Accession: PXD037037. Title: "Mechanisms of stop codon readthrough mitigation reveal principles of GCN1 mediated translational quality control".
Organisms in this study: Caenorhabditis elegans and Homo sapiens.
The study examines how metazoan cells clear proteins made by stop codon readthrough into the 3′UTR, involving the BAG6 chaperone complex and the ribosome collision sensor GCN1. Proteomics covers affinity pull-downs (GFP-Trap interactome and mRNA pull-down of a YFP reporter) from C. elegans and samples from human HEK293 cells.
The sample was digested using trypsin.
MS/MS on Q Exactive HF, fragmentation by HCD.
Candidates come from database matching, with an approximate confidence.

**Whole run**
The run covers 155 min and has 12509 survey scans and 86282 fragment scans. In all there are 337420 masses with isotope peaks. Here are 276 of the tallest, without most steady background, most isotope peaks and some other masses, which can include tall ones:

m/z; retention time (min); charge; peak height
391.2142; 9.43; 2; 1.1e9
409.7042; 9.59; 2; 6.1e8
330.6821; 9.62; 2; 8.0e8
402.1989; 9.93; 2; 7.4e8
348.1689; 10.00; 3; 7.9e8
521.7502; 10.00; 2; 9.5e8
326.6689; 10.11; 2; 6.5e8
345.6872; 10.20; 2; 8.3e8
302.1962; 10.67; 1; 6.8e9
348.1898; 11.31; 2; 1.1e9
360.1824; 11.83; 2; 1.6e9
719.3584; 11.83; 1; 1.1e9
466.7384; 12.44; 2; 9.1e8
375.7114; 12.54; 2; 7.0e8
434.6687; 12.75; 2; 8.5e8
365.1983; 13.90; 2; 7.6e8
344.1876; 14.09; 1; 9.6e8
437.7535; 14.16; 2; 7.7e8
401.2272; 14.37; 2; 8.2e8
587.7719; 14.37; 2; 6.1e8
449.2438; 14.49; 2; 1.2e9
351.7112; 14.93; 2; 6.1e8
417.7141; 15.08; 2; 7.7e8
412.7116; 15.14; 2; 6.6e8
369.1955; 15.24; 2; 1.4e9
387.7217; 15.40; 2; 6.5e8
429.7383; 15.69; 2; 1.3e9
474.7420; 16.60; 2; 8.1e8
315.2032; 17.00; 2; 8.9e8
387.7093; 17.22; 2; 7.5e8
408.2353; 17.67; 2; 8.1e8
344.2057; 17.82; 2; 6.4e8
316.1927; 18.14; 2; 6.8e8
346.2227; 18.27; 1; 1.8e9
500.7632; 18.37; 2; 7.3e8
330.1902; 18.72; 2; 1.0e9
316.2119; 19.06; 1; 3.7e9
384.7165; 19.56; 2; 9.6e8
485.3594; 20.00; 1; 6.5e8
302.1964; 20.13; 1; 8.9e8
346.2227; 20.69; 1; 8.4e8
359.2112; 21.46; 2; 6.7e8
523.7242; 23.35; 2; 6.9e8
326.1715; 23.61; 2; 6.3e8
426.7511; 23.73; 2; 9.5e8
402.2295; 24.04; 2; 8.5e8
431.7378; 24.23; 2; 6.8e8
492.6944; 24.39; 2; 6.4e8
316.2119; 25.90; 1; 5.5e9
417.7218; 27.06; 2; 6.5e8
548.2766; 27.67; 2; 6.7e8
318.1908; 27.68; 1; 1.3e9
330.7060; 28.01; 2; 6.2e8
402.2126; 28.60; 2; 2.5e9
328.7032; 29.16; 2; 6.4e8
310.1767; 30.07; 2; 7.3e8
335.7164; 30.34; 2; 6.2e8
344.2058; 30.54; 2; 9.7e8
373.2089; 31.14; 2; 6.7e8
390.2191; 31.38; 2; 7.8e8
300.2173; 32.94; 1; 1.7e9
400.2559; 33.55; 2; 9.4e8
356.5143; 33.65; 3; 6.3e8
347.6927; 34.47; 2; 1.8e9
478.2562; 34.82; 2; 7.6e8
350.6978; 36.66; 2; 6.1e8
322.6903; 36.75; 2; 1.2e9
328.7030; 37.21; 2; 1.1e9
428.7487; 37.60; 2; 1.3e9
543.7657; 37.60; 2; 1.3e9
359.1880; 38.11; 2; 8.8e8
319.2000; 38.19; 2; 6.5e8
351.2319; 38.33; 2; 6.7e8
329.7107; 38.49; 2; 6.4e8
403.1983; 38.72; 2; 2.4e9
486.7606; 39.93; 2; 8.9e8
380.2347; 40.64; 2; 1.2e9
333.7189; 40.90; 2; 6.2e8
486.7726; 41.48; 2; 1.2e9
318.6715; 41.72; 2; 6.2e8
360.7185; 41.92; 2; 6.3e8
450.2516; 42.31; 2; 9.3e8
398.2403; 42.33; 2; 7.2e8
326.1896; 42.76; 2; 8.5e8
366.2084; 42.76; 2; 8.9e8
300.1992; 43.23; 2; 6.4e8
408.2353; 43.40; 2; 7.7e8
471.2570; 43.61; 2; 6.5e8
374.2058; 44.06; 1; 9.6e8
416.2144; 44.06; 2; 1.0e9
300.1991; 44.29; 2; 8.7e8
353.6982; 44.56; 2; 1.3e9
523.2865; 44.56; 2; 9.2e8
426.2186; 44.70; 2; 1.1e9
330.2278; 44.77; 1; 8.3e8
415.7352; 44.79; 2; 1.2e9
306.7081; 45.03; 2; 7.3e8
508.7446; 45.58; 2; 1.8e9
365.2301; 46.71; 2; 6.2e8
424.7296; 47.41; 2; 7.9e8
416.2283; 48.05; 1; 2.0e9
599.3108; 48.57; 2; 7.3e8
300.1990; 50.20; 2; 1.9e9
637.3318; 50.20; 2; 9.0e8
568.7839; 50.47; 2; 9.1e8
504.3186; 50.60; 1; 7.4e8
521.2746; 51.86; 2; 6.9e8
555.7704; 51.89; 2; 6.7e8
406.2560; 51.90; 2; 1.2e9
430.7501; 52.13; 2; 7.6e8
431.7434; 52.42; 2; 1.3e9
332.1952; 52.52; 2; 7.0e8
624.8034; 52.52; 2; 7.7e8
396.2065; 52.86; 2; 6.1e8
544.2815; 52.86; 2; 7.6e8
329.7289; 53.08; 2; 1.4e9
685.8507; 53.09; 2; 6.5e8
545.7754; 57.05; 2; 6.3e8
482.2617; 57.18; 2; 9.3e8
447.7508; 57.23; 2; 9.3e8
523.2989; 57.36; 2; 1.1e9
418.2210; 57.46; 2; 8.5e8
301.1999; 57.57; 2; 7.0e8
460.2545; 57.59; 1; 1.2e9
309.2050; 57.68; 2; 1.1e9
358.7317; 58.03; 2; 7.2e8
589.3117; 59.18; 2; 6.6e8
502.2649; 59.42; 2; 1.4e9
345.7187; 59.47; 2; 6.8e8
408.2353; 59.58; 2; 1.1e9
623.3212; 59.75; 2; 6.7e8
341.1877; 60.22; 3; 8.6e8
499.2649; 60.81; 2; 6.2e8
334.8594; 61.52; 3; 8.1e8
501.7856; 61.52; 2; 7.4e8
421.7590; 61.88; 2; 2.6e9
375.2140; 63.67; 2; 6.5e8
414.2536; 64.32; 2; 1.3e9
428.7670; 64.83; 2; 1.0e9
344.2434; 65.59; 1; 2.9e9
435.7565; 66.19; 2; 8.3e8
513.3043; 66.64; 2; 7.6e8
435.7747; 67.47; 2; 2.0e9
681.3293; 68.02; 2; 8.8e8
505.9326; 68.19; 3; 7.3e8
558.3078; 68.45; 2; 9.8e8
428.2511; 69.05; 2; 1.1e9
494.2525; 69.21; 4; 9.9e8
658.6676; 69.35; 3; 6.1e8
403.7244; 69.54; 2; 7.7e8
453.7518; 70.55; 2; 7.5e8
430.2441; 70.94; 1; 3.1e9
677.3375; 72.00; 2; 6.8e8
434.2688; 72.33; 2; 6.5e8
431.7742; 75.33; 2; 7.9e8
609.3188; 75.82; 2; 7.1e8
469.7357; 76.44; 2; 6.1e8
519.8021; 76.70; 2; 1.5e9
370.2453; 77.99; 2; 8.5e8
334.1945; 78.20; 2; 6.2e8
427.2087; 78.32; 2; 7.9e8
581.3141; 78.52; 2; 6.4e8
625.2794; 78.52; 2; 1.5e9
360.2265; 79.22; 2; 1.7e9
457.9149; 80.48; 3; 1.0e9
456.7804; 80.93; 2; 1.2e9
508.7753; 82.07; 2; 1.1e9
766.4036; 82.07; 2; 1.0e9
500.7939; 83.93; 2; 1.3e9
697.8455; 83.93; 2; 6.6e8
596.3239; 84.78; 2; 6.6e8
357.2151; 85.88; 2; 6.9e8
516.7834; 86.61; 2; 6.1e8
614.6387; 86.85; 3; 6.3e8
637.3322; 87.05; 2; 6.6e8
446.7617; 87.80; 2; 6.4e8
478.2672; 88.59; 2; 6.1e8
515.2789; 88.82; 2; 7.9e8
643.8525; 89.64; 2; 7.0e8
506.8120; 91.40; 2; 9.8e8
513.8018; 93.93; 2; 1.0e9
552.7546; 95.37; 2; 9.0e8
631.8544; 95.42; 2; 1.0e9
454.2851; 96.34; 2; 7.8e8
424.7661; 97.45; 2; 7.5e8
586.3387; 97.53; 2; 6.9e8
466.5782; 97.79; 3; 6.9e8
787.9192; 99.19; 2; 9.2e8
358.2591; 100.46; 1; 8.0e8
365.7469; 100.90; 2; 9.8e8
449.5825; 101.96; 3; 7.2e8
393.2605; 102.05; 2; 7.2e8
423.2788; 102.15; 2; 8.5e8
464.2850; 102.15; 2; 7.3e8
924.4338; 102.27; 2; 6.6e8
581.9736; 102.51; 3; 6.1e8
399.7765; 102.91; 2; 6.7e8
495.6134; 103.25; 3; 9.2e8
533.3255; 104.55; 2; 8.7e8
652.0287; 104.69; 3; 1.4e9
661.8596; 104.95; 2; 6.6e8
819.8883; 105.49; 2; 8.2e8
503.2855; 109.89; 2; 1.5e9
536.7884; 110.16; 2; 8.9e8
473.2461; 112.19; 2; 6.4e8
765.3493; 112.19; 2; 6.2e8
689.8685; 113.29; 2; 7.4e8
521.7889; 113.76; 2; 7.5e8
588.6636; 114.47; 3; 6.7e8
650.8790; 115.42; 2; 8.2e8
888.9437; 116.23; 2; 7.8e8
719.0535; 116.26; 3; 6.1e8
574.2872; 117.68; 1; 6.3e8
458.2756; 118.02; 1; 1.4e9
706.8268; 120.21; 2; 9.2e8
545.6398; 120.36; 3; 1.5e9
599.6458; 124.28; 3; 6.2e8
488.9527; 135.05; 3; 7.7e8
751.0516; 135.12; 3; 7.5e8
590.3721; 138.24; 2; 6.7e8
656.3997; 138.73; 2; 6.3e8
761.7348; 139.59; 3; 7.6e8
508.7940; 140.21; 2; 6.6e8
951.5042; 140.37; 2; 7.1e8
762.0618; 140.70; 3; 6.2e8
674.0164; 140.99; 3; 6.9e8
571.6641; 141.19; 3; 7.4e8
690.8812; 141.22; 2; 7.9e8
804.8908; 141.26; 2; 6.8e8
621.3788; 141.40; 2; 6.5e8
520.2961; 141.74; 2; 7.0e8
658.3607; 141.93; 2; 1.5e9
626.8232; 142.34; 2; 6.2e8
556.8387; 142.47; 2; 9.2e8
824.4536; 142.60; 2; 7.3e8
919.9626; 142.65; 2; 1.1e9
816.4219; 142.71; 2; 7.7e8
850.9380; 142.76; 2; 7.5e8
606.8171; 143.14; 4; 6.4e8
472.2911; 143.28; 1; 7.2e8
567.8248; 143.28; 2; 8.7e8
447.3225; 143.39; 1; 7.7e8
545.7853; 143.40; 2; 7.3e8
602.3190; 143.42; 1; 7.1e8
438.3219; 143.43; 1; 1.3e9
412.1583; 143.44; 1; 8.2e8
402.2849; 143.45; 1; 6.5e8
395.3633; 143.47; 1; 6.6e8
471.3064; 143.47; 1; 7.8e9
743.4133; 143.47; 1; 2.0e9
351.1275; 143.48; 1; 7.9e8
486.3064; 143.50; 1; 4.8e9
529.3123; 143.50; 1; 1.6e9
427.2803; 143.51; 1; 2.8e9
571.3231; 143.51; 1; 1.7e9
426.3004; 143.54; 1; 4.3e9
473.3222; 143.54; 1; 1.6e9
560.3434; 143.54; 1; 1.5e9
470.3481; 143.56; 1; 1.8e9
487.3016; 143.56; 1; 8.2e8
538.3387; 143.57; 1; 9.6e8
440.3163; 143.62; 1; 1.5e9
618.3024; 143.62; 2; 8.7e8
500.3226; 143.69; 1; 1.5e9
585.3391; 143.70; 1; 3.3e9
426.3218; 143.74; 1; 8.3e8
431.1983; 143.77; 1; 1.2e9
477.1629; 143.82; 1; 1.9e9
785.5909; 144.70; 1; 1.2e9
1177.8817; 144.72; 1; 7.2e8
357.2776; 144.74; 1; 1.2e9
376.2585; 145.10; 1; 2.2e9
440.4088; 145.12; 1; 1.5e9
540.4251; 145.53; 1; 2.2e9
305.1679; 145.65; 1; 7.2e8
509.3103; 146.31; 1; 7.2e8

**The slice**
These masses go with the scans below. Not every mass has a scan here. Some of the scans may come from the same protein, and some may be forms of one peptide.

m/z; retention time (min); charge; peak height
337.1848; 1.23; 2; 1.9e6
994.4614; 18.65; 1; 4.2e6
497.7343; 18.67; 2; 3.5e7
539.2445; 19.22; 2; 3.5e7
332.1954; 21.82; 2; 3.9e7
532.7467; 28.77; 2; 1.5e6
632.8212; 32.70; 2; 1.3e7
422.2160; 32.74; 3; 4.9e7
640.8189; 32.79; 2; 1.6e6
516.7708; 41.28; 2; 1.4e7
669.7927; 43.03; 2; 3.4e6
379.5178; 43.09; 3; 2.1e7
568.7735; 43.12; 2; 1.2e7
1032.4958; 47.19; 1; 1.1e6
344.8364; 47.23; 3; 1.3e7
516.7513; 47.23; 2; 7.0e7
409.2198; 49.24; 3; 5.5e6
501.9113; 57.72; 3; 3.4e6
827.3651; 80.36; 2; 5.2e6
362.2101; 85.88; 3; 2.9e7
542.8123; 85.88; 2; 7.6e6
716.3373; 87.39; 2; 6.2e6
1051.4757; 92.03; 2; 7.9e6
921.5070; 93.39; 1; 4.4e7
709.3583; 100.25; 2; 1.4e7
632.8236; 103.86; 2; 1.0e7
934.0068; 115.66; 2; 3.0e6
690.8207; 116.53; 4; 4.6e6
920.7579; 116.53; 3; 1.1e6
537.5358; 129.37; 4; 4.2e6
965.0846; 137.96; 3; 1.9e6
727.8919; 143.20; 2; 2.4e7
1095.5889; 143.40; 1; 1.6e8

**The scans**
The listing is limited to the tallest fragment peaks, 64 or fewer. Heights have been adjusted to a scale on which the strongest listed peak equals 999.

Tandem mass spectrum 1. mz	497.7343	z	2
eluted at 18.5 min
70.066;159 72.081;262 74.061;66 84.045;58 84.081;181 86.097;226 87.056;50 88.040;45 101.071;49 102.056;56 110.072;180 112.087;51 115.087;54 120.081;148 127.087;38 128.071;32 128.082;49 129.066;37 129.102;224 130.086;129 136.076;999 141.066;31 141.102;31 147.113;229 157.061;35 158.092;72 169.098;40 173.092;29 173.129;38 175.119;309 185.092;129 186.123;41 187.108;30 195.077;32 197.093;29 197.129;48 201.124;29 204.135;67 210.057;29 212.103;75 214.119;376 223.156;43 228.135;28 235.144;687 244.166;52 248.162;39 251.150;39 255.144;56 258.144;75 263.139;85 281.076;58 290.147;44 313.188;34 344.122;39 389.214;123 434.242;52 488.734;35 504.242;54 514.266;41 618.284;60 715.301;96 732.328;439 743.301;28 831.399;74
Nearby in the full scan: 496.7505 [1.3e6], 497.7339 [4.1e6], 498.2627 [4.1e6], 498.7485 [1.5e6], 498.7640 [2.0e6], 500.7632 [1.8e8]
Candidate: YVNNDVDR (almost certain)
From: Reticulocalbin-3 (calu-1, G5EBH7)
Ion assignments: 72.081 V immonium | 87.056 N immonium | 88.040 D immonium | 112.087 R-NH3 immonium | 136.076 Y immonium | 158.092 y1-NH3 | 175.119 y1 | 186.123 VN-CO internal | 214.119 VN internal | 235.144 a2 | 263.139 b2 | 290.147 y2 | 344.122 NND internal | 389.214 y3 | 504.242 y4 | 618.284 y5 | 715.301 y6-NH3 | 732.328 y6 | 831.399 y7

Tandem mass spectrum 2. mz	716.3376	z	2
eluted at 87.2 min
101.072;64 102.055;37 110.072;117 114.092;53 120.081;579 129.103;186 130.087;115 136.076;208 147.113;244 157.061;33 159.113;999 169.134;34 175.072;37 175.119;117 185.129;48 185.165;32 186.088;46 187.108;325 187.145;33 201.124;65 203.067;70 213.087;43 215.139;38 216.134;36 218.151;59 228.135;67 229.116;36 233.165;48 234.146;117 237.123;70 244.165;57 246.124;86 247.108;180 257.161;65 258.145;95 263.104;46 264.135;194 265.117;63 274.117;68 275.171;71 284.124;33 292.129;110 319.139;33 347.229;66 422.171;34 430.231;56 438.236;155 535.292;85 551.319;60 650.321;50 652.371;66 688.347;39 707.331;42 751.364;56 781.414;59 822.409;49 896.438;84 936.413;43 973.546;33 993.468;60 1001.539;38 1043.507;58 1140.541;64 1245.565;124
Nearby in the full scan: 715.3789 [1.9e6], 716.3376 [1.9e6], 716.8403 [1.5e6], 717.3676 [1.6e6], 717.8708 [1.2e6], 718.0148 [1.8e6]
Candidate: SVSDFDETLYQK (almost certain)
From: EGF-like domain-containing protein (C09F9.2, O62055)
Ion assignments: 101.072 Q immonium | 102.055 E immonium | 120.081 F immonium | 129.103 y1-H2O | 130.087 y1-NH3 | 136.076 Y immonium | 147.113 y1 | 159.113 a2 | 175.072 SD-CO internal | 187.108 b2 | 187.145 TL-CO internal | 203.067 SD internal | 215.139 TL internal | 257.161 y2-H2O | 258.145 y2-NH3 | 263.104 DF internal | 264.135 YQ-CO internal | 275.171 y2 | 292.129 YQ internal | 438.236 y3 | 551.319 y4 | 652.371 y5 | 707.331 precursor-H2O²⁺ | 781.414 y6 | 896.438 y7 | 1043.507 y8 | 1245.565 y10

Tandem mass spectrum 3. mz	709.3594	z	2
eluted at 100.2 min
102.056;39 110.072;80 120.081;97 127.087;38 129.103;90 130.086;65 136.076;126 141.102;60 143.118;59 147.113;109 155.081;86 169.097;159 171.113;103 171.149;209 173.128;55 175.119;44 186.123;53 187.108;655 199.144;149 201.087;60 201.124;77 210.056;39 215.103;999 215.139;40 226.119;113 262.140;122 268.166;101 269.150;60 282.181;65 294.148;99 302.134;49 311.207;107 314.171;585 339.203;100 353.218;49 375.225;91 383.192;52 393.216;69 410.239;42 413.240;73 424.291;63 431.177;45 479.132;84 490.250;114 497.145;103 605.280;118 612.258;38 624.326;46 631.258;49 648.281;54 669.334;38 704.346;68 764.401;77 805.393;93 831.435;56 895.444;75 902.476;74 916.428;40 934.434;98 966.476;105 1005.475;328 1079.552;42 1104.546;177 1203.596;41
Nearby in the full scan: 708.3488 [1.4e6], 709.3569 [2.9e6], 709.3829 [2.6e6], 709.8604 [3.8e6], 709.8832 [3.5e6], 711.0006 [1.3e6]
Candidate: DVVVAETVDDIDK (almost certain)
From: Reticulocalbin-3 (calu-1, G5EBH7)
Ion assignments: 102.056 E immonium | 129.103 y1-H2O | 130.086 y1-NH3 | 143.118 VA-CO internal | 147.113 y1 | 171.113 VA internal | 171.149 VV-CO internal | 173.128 TV-CO internal | 187.108 a2 | 199.144 VV internal | 201.087 AE internal | 201.124 TV internal | 215.103 b2 | 262.140 y2 | 302.134 AET internal | 314.171 b3 | 375.225 y3 | 413.240 b4 | 431.177 TVDD internal | 490.250 y4 | 605.280 y5 | 704.346 y6 | 805.393 y7 | 916.428 y8-H2O | 934.434 y8 | 1005.475 y9 | 1104.546 y10

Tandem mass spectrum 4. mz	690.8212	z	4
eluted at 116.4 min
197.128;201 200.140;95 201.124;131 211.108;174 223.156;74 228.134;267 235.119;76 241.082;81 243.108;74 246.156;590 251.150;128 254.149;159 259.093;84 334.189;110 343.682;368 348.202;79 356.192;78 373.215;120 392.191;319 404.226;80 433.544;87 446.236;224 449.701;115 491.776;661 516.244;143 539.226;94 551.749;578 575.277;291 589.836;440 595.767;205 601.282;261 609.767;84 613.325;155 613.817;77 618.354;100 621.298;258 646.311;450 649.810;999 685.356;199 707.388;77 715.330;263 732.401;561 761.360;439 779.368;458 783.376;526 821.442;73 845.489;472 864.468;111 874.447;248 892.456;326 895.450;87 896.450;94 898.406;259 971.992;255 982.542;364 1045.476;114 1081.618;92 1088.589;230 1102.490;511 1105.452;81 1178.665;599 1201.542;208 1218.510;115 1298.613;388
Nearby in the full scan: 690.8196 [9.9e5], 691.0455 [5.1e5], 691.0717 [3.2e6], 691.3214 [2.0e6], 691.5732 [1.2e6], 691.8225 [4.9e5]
Candidate: LNQEEM[Oxidation]RDWIMPVGFDHAEAEAR (almost certain)
From: Reticulocalbin-3 (calu-1, G5EBH7)
Ion assignments: 197.128 PV internal | 200.140 a2 | 211.108 b2-NH3 | 228.134 b2 | 241.082 EE-H2O internal | 243.108 NQ internal | 246.156 y2 | 254.149 PVG internal | 259.093 EE internal | 356.192 b3 | 392.191 y7²⁺ | 433.544 y12³⁺ | 446.236 y4 | 449.701 y8²⁺ | 516.244 PVGFD internal | 551.749 y10²⁺ | 575.277 y5 | 601.282 y11²⁺ | 609.767 b9²⁺ | 646.311 y6 | 649.810 y12²⁺ | 715.330 y13²⁺ | 783.376 y7 | 898.406 y8 | 1045.476 y9 | 1102.490 y10 | 1218.510 b9 | 1298.613 y12

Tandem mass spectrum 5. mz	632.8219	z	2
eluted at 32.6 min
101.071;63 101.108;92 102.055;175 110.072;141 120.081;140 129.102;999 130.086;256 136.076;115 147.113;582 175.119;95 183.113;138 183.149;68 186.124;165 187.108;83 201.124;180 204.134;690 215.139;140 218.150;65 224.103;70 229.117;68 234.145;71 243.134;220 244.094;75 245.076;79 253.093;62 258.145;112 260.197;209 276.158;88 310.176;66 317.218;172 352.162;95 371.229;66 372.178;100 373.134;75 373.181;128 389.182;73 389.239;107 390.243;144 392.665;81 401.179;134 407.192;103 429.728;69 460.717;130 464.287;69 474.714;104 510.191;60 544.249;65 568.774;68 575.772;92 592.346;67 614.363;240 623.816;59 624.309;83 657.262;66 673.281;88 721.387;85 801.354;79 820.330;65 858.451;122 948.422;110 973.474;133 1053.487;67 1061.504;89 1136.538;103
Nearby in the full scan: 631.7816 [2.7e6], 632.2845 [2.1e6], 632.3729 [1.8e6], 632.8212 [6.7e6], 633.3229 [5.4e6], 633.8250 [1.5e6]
Candidate: KYDHEQFLGK (almost certain)
From: Reticulocalbin-3 (calu-1, G5EBH7)
Ion assignments: 101.071 Q immonium | 101.108 a1 | 102.055 E immonium | 110.072 H immonium | 120.081 F immonium | 129.102 y1-H2O | 130.086 y1-NH3 | 136.076 Y immonium | 147.113 y1 | 186.124 y2-H2O | 187.108 y2-NH3 | 204.134 y2 | 253.093 DH internal | 317.218 y3 | 389.182 b3-H2O | 392.665 b6-NH3²⁺ | 401.179 b6²⁺ | 407.192 b3 | 429.728 y7²⁺ | 464.287 y4 | 474.714 b7²⁺ | 510.191 DHEQ internal | 544.249 b4 | 568.774 y9²⁺ | 592.346 y5 | 623.816 precursor-H2O²⁺ | 624.309 precursor-NH3²⁺ | 721.387 y6 | 801.354 b6 | 858.451 y7 | 948.422 b7 | 973.474 y8 | 1061.504 b8 | 1136.538 y9

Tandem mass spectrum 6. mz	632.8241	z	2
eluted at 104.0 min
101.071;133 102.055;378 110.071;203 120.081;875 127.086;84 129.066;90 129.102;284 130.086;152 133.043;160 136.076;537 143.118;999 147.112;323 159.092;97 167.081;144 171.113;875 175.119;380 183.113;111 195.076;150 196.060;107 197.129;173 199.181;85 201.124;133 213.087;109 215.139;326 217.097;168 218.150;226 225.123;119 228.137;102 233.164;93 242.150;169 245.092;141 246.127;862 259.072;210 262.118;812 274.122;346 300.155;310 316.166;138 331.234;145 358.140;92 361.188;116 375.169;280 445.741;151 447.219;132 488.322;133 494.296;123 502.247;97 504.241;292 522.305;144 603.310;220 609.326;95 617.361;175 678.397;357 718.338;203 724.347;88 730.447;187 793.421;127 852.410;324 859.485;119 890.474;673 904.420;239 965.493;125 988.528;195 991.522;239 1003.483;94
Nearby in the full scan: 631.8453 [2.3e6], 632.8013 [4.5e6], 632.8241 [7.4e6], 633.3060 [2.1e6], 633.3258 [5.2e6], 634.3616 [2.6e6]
Candidate: C[Carbamidomethyl]LTPDGVFISR (almost certain)
From: Innexin-5 (inx-5, Q23027)
Ion assignments: 120.081 F immonium | 133.043 a1 | 175.119 y1 | 246.127 a2 | 274.122 b2 | 375.169 b3 | 445.741 y8²⁺ | 522.305 y4 | 678.397 y6 | 793.421 y7 | 890.474 y8 | 991.522 y9 | 1003.483 b9

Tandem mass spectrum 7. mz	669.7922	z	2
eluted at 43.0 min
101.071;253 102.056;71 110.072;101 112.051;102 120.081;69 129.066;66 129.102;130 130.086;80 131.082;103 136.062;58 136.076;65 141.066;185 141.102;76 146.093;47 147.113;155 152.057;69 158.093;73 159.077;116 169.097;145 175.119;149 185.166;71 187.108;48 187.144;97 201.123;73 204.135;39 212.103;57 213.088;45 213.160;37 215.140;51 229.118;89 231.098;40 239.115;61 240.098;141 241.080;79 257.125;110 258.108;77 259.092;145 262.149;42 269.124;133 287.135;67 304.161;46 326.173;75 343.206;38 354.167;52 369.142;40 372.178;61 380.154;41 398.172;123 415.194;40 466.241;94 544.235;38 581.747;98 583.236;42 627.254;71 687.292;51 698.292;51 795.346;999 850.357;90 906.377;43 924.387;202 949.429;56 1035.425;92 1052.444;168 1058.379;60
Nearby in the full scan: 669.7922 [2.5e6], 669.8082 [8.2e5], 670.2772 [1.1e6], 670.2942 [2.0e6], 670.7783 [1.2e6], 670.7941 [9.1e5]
Candidate: unassigned

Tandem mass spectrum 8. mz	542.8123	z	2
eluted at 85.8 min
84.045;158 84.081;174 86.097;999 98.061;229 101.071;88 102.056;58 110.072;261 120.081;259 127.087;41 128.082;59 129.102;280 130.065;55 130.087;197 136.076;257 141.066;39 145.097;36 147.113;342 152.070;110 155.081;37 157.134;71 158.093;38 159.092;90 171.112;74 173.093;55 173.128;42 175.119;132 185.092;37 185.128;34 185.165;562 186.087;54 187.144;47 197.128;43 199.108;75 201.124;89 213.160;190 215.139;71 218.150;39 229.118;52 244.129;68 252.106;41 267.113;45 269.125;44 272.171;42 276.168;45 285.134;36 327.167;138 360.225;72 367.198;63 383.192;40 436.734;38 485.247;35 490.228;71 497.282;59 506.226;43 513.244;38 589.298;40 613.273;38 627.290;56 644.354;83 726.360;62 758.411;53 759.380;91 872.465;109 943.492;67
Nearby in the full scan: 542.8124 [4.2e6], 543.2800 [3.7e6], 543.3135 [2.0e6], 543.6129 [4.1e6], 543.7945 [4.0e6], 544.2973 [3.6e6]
Candidate: LVLDFHNVK (almost certain)
From: Glutaredoxin-related protein 5, mitochondrial (glrx-5, Q9XTU9)
Ion assignments: 84.081 K-NH3 immonium | 86.097 L/I immonium | 110.072 H immonium | 120.081 F immonium | 129.102 y1-H2O | 130.087 y1-NH3 | 147.113 y1 | 185.165 a2 | 201.124 LD-CO internal | 213.160 b2 | 229.118 LD internal | 285.134 FH internal | 360.225 y3 | 436.734 y7²⁺ | 497.282 y4 | 513.244 LDFH internal | 644.354 y5 | 759.380 y6 | 872.465 y7

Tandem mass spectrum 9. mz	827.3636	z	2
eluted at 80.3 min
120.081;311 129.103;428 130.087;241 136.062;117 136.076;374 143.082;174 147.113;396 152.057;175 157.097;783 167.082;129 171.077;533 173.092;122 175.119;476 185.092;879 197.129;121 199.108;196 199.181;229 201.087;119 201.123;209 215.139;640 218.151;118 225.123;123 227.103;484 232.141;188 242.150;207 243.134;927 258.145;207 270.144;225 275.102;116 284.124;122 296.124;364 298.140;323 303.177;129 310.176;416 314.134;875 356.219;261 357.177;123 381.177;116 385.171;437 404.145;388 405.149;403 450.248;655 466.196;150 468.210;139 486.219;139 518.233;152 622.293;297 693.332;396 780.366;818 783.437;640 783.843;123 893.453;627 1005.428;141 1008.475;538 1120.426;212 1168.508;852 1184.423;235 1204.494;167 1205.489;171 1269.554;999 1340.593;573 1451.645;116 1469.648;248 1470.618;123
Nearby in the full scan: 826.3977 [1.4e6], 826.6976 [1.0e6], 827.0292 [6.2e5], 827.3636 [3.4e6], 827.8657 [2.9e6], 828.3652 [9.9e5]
Candidate: SPEATC[Carbamidomethyl]DLSAGDFAGR (almost certain)
From: EGF-like domain-containing protein (C09F9.2, O62055)
Ion assignments: 120.081 F immonium | 157.097 a2 | 167.082 b2-H2O | 173.092 AT internal | 175.119 y1 | 185.092 b2 | 199.108 PE-CO internal | 201.087 EA internal | 201.123 LS internal | 227.103 PE internal | 232.141 y2 | 296.124 b3-H2O | 298.140 PEA internal | 303.177 y3 | 314.134 b3 | 357.177 a4 | 385.171 b4 | 450.248 y4 | 468.210 b5-H2O | 486.219 b5 | 622.293 y6 | 693.332 y7 | 780.366 y8 | 783.843 y15²⁺ | 893.453 y9 | 1008.475 y10 | 1168.508 y11 | 1204.494 b12 | 1205.489 b12+i | 1269.554 y12 | 1340.593 y13 | 1451.645 y14-H2O | 1469.648 y14

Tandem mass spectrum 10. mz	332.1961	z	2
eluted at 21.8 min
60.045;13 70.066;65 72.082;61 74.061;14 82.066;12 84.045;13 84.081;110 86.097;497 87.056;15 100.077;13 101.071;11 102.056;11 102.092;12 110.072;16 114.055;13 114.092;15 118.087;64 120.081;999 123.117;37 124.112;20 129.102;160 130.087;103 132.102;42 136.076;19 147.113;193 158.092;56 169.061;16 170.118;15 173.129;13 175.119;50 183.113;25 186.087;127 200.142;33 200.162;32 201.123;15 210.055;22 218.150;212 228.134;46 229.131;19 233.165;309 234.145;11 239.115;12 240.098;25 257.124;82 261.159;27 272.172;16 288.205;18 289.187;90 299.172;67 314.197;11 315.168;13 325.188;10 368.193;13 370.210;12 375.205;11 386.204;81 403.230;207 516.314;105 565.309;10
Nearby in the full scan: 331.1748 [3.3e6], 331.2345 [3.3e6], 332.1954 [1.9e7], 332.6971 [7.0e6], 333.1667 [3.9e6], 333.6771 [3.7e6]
Candidate: not identified

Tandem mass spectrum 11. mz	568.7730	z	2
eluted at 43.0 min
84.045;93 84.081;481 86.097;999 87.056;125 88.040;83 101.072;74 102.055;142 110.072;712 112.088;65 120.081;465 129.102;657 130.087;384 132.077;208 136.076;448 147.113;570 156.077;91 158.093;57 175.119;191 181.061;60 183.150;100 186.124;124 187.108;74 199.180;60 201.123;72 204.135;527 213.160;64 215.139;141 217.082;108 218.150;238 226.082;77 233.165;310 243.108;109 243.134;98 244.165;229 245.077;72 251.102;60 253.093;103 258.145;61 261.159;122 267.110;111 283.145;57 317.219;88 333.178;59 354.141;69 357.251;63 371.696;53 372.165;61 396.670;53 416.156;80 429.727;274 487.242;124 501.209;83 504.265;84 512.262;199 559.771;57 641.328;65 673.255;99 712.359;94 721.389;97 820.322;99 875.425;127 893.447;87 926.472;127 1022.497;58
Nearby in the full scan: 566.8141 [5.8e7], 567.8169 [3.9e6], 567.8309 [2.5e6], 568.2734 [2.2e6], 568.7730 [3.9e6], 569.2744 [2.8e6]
Against scan 5, this peptide measures about 128.10 Da lighter. The peaks in common include scan 5's y1, y2, y3, y6 and y7²⁺. Shifted by that mass: scan 5's b4 to 416.156 (b3 here), b6 to 673.255 (b5 here), b7 to 820.322 (b6 here).
Candidate: YDHEQFLGK (almost certain)
From: Reticulocalbin-3 (calu-1, G5EBH7)
Ion assignments: 84.045 E-H2O immonium | 84.081 K-NH3 immonium | 86.097 L/I immonium | 88.040 D immonium | 101.072 Q immonium | 102.055 E immonium | 110.072 H immonium | 120.081 F immonium | 129.102 y1-H2O | 130.087 y1-NH3 | 136.076 Y immonium | 147.113 y1 | 186.124 y2-H2O | 187.108 y2-NH3 | 204.135 y2 | 233.165 FL-CO internal | 251.102 a2 | 253.093 DH internal | 261.159 FL internal | 267.110 HE internal | 317.219 y3 | 416.156 b3 | 429.727 y7²⁺ | 487.242 y8²⁺ | 559.771 precursor-H2O²⁺ | 673.255 b5 | 721.389 y6 | 820.322 b6

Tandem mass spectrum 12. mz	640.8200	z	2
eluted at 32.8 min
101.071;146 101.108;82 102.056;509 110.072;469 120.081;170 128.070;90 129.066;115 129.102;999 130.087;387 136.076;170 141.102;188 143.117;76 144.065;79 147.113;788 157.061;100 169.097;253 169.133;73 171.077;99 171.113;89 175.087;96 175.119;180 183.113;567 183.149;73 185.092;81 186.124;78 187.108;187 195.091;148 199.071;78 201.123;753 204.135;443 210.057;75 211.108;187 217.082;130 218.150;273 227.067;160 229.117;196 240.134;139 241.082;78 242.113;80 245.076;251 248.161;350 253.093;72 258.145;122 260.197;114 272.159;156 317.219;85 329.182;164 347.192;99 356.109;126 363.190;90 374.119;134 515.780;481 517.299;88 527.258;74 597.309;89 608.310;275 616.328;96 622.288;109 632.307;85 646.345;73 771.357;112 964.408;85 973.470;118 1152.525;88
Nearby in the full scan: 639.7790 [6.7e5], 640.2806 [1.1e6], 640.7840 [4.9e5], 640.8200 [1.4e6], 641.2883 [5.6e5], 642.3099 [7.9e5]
Candidate: not identified

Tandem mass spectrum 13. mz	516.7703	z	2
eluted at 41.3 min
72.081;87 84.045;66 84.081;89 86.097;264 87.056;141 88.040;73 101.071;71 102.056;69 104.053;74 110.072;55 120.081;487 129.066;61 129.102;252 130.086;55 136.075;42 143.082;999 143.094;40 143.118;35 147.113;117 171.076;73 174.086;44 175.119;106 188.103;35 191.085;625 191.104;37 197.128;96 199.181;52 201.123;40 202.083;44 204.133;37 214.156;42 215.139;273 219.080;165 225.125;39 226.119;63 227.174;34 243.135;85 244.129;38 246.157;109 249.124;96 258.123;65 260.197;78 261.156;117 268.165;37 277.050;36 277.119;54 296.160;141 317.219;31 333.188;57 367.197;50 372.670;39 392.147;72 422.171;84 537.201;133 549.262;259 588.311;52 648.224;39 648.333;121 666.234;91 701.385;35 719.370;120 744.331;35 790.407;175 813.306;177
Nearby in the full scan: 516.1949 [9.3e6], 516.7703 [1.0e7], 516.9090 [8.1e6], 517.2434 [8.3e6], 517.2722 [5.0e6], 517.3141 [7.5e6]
Candidate: ELAAVSEASR (almost certain)
From: Innexin-5 (inx-5, Q23027)
Ion assignments: 72.081 V immonium | 84.045 E-H2O immonium | 86.097 L/I immonium | 102.056 a1 | 175.119 y1 | 215.139 a2 | 225.125 b2-H2O | 243.135 b2 | 296.160 b3-H2O | 333.188 y3 | 367.197 b4-H2O | 549.262 y5 | 648.333 y6 | 719.370 y7 | 790.407 y8

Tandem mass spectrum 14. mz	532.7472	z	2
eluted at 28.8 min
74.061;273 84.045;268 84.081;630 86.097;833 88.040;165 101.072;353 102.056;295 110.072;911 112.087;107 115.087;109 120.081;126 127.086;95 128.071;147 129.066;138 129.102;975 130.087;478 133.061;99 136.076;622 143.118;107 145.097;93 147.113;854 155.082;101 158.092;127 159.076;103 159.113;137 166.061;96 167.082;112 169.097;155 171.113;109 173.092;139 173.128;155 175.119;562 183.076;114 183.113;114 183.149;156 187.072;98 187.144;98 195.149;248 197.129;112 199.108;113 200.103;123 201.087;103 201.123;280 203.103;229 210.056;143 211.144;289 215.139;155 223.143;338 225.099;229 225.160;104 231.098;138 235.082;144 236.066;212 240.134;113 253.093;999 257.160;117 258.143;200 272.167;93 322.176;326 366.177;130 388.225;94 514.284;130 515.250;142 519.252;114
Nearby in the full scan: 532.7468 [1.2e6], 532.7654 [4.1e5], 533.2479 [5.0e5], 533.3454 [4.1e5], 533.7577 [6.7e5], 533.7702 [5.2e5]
Candidate: DHINFM[Dioxidation]QK (less likely)
From: Reticulocalbin-3 (calu-1, G5EBH7), if the peptide is right
Ion assignments: 84.045 Q-NH3 immonium | 84.081 K-NH3 immonium | 86.097 L/I immonium | 88.040 a1 | 101.072 Q immonium | 110.072 H immonium | 120.081 F immonium | 129.102 y1-H2O | 130.087 y1-NH3 | 147.113 y1 | 225.099 a2 | 235.082 b2-H2O | 253.093 b2 | 257.160 y2-H2O | 258.143 y2-NH3 | 366.177 b3

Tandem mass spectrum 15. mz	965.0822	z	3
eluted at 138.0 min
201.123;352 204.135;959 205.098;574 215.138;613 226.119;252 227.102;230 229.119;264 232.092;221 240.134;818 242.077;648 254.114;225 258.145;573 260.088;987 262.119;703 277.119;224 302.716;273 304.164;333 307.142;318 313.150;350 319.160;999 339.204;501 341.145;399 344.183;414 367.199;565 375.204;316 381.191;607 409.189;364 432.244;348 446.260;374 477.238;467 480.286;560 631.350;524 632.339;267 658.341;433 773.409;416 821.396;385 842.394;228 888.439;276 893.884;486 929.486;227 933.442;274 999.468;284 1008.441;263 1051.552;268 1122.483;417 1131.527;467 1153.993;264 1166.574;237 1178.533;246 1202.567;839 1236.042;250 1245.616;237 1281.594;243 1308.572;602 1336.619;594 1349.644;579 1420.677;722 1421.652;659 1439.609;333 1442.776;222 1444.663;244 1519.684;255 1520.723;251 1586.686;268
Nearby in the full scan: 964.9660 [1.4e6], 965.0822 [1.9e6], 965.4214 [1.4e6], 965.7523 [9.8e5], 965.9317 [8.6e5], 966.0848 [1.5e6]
Candidate: DGSVDLDEYIGDM[Oxidation]YRPDDYPELN[Deamidated]GK (more likely than not); or DGSVDLDEYIGDMYRP[Oxidation]DDYPELN[Deamidated]GK (less likely)
The doubt is over which residue is modified.
From: Reticulocalbin-3 (calu-1, G5EBH7)
Ion assignments under the best match: 204.135 y2 | 232.092 a3 | 242.077 b3-H2O | 260.088 b3 | 319.160 y3 | 341.145 b4-H2O | 432.244 y4 | 658.341 y6 | 893.884 y15²⁺ | 1153.993 y19²⁺ | 1308.572 y22-H2O²⁺

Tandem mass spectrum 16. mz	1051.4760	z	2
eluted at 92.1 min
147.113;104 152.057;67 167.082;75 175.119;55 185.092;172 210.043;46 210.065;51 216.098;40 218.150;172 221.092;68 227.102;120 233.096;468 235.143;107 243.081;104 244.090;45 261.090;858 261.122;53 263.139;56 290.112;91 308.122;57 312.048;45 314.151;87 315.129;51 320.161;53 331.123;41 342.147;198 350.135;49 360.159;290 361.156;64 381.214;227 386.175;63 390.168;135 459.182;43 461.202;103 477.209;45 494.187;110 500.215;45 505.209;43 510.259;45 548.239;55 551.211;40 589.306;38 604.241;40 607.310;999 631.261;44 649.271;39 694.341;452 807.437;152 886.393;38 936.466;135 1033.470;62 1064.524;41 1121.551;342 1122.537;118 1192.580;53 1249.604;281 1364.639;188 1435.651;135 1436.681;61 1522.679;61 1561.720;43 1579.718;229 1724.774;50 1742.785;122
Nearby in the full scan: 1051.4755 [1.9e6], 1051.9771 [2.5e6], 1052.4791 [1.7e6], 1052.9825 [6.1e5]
Candidate: EMVYGSADGAGQELSPEYAK (almost certain)
From: Reticulocalbin-3 (calu-1, G5EBH7)
Ion assignments: 147.113 y1 | 167.082 SP-H2O internal | 185.092 SP internal | 216.098 GSA internal | 218.150 y2 | 221.092 YG internal | 227.102 PE internal | 233.096 a2 | 235.143 VY-CO internal | 243.081 b2-H2O | 244.090 ADG internal | 261.090 b2 | 263.139 VY internal | 290.112 YGS-H2O internal | 308.122 YGS internal | 315.129 GQE internal | 320.161 VYG internal | 331.123 GSAD internal | 342.147 b3-H2O | 360.159 b3 | 381.214 y3 | 390.168 PEY internal | 461.202 PEYA internal | 505.209 b4-H2O | 510.259 y4 | 589.306 y5-H2O | 607.310 y5 | 649.271 b6-H2O | 694.341 y6 | 807.437 y7 | 936.466 y8 | 1064.524 y9 | 1121.551 y10 | 1192.580 y11 | 1249.604 y12 | 1364.639 y13 | 1435.651 y14 | 1561.720 y16-H2O | 1579.718 y16 | 1724.774 y17-H2O | 1742.785 y17

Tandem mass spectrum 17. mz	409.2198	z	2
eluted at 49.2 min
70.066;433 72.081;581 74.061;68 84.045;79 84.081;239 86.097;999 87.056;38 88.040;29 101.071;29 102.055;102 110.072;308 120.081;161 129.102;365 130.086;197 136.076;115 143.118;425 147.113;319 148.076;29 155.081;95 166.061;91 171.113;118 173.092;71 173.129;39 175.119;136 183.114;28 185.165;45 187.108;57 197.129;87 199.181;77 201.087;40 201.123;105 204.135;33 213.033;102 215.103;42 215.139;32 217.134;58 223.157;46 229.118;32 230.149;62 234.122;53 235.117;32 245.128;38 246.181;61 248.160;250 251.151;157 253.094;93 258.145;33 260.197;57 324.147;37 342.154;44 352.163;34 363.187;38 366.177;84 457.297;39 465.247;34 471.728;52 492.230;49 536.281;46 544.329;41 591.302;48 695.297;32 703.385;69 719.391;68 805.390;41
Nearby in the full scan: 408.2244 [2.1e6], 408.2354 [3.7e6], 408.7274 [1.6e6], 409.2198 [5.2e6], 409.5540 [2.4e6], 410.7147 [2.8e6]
Candidate: unassigned

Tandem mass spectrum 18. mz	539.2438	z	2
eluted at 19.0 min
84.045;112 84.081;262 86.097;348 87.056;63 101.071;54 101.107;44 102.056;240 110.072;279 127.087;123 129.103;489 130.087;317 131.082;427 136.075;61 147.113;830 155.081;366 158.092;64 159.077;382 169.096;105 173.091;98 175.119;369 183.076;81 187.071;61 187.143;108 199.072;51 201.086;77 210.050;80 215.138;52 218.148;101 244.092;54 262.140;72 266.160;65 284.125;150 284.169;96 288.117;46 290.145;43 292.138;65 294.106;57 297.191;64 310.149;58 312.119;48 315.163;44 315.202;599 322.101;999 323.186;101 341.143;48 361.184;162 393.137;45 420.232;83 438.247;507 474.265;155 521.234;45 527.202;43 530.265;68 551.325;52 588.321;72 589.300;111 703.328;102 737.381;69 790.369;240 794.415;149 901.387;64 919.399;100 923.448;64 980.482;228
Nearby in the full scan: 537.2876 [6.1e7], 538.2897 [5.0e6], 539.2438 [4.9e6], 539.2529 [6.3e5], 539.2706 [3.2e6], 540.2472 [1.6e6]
Candidate: SAESNDIADR (almost certain)
From: Innexin-5 (inx-5, Q23027)
Ion assignments: 84.045 E-H2O immonium | 86.097 L/I immonium | 87.056 N immonium | 102.056 E immonium | 131.082 a2 | 158.092 y1-NH3 | 159.077 b2 | 175.119 y1 | 288.117 b3 | 290.145 y2 | 361.184 y3 | 474.265 y4 | 589.300 y5 | 703.328 y6 | 790.369 y7 | 901.387 y8-H2O | 919.399 y8

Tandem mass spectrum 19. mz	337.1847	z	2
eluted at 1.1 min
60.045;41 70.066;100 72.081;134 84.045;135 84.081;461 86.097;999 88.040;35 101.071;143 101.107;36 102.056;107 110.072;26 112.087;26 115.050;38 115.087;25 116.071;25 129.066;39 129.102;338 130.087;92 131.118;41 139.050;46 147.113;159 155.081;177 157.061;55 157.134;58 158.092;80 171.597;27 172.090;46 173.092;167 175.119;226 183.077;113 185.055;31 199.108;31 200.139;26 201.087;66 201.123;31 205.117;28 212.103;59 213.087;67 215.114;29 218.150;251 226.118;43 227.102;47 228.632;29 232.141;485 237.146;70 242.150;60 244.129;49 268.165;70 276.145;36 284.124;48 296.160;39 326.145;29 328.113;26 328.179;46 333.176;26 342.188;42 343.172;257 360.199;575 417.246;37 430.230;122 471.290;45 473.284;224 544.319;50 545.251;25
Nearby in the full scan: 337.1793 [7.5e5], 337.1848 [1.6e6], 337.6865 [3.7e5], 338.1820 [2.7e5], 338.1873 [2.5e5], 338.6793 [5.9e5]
Candidate: unassigned

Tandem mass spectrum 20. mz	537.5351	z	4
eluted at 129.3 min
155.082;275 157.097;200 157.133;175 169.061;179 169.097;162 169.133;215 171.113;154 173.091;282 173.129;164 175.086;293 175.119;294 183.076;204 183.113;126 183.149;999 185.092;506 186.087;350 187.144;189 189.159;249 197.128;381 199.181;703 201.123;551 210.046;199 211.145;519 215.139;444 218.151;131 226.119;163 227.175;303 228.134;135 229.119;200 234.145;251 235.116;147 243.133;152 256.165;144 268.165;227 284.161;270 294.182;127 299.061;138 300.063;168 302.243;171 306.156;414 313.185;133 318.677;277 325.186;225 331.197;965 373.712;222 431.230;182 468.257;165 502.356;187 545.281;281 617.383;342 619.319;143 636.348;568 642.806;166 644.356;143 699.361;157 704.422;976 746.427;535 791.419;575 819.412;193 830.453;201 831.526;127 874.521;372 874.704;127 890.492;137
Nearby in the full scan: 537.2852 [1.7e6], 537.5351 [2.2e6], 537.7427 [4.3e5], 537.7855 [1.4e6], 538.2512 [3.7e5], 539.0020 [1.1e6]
Candidate: LPLGQATIDHFM[Oxidation]GLPAHPSK at M+1 (highly likely); or LPLGQATIDH[Oxidation]FMGLPAHPSK at M+1 (less likely)
The doubt is over which residue is modified.
From: glutamine synthetase (gln-5, Q9XVU2)
Ion assignments under the best match: 157.097 y3-H2O²⁺ | 183.149 a2 | 211.145 b2 | 226.119 y4-NH3²⁺ | 234.145 y2 | 268.165 PLG internal | 306.156 PAH internal | 313.185 y3-H2O | 318.677 y6²⁺ | 331.197 y3 | 468.257 y4 | 619.319 y11²⁺ | 636.348 y6 | 819.412 y15²⁺

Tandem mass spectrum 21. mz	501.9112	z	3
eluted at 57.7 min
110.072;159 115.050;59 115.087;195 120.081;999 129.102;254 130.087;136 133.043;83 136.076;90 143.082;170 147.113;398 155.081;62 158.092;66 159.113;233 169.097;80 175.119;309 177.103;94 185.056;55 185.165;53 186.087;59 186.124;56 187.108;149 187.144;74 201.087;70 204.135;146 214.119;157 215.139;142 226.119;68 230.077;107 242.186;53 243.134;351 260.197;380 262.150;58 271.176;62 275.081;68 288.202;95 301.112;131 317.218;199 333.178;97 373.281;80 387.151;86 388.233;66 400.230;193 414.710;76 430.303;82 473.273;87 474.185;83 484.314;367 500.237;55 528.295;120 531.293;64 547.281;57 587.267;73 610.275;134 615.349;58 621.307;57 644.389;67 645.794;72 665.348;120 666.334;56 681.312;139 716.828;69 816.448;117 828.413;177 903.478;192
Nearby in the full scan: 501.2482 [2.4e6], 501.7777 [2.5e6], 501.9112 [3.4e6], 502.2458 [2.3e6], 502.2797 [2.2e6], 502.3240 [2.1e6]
Candidate: GGFDNAIYHQPQR at M+1 (almost certain)
From: EGF-like domain-containing protein (C09F9.2, O62055)
Ion assignments: 110.072 H immonium | 115.050 b2 | 120.081 F immonium | 136.076 Y immonium | 158.092 y1-NH3 | 175.119 y1 | 301.112 DNA internal | 333.178 y5²⁺ | 400.230 y3 | 414.710 y6²⁺ | 528.295 y4 | 621.307 y10²⁺ | 665.348 y5 | 828.413 y6

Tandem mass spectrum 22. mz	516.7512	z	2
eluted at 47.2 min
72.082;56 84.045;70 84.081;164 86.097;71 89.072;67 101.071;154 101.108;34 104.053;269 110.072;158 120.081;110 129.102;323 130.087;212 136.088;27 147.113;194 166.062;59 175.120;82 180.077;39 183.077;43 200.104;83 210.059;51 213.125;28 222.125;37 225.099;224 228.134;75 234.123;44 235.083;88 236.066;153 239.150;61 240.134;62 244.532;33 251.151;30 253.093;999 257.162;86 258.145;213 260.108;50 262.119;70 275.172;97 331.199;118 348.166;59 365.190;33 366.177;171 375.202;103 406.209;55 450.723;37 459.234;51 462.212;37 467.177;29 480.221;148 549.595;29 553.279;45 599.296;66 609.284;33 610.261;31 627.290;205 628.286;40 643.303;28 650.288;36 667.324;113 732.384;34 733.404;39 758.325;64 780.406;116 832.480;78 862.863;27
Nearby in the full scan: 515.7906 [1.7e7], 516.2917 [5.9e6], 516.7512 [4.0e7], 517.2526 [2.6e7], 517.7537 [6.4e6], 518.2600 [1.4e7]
Candidate: DHINFMQK (almost certain)
From: Reticulocalbin-3 (calu-1, G5EBH7)
Ion assignments: 84.045 Q-NH3 immonium | 84.081 K-NH3 immonium | 86.097 L/I immonium | 101.071 Q immonium | 101.108 K immonium | 104.053 M immonium | 110.072 H immonium | 120.081 F immonium | 129.102 y1-H2O | 130.087 y1-NH3 | 147.113 y1 | 225.099 a2 | 228.134 IN internal | 234.123 NF-CO internal | 235.083 b2-H2O | 251.151 HI internal | 253.093 b2 | 257.162 y2-H2O | 258.145 y2-NH3 | 260.108 MQ internal | 262.119 NF internal | 275.172 y2 | 348.166 b3-H2O | 366.177 b3 | 375.202 INF internal | 406.209 y3 | 450.723 y7-NH3²⁺ | 459.234 y7²⁺ | 462.212 b4-H2O | 480.221 b4 | 553.279 y4 | 599.296 a5 | 609.284 b5-H2O | 610.261 b5-NH3 | 627.290 b5 | 667.324 y5 | 758.325 b6 | 780.406 y6

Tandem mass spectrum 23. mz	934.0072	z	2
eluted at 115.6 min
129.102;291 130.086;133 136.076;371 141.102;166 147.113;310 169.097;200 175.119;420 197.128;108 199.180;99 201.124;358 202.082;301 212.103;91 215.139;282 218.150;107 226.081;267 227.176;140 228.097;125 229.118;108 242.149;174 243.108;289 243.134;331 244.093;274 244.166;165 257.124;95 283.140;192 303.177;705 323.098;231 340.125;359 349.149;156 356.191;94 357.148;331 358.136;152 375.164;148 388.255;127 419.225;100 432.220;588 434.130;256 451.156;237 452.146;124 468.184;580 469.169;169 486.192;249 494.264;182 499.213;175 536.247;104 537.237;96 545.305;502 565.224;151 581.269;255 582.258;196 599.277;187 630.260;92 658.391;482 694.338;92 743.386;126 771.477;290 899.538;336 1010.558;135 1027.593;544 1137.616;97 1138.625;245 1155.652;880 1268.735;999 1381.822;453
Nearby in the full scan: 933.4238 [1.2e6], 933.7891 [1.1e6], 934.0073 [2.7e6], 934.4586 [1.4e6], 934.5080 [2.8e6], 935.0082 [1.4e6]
Candidate: ENNQLLQQQILLEQR (almost certain)
From: Membrane insertase YidC/Oxa/ALB C-terminal domain-containing protein (oxa-1, O02207)
Ion assignments: 175.119 y1 | 199.180 LL-CO internal | 215.139 LE-CO internal | 226.081 b2-H2O | 227.176 LL internal | 242.149 QL internal | 243.108 NQ internal | 243.134 LE internal | 244.093 b2 | 257.124 QQ internal | 303.177 y2 | 340.125 b3-H2O | 356.191 NQL internal | 358.136 b3 | 432.220 y3 | 468.184 b4-H2O | 469.169 b4-NH3 | 486.192 b4 | 545.305 y4 | 581.269 b5-H2O | 582.258 b5-NH3 | 599.277 b5 | 658.391 y5 | 771.477 y6 | 899.538 y7 | 1010.558 y8-NH3 | 1027.593 y8 | 1138.625 y9-NH3 | 1155.652 y9 | 1268.735 y10 | 1381.822 y11

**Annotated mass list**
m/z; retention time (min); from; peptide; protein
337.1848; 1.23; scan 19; no label; -
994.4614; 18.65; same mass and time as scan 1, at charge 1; YVNNDVDR; calu-1
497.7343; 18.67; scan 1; YVNNDVDR; calu-1
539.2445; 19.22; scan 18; SAESNDIADR; inx-5
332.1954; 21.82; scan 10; no label; -
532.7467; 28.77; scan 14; DHINFM[Dioxidation]QK (only a guess); calu-1, if the peptide is right
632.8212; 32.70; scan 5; KYDHEQFLGK; calu-1
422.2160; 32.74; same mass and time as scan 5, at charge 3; KYDHEQFLGK; calu-1
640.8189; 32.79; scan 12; no label; -
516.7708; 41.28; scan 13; ELAAVSEASR; inx-5
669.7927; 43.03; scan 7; no label; -
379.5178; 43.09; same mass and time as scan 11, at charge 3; YDHEQFLGK; calu-1
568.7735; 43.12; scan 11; YDHEQFLGK; calu-1
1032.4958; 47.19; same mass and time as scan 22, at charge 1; DHINFMQK; calu-1
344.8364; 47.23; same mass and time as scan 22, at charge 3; DHINFMQK; calu-1
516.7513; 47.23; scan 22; DHINFMQK; calu-1
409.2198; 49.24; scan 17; no label; -
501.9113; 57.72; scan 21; GGFDNAIYHQPQR at M+1; C09F9.2
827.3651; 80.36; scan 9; SPEATC[Carbamidomethyl]DLSAGDFAGR; C09F9.2
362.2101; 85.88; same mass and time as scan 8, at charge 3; LVLDFHNVK; glrx-5
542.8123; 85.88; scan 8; LVLDFHNVK; glrx-5
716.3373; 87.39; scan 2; SVSDFDETLYQK; C09F9.2
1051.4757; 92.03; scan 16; EMVYGSADGAGQELSPEYAK; calu-1
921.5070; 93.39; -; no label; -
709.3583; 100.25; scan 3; DVVVAETVDDIDK; calu-1
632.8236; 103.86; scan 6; C[Carbamidomethyl]LTPDGVFISR; inx-5
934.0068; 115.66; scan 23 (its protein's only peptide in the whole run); ENNQLLQQQILLEQR; oxa-1 (rests on one peptide)
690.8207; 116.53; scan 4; LNQEEM[Oxidation]RDWIMPVGFDHAEAEAR; calu-1
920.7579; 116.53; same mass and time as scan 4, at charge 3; LNQEEM[Oxidation]RDWIMPVGFDHAEAEAR; calu-1
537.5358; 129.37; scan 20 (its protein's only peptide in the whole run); LPLGQATIDHFM[Oxidation]GLPAHPSK at M+1 (site uncertain); gln-5 (rests on one peptide)
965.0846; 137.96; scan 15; DGSVDLDEYIGDM[Oxidation]YRPDDYPELN[Deamidated]GK (site uncertain); calu-1
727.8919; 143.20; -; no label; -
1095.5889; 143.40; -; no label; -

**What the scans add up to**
- Scans 1, 3, 4, 5, 11, 15, 16 and 22: 8 peptides of Reticulocalbin-3 (calu-1, G5EBH7). These scans cover residues 38-47, 87-94, 96-103, 125-144, 183-195, 198-222 and 246-268 of its 314 residues. Scan 14 may belong here too.
- Scans 2, 9 and 21: 3 peptides of EGF-like domain-containing protein (C09F9.2, O62055). These scans cover residues 226-237, 272-287 and 1521-1533 of its 1642 residues.
- Scans 6, 13 and 18: 3 peptides of Innexin-5 (inx-5, Q23027). These scans cover residues 15-24, 141-150 and 347-357 of its 447 residues.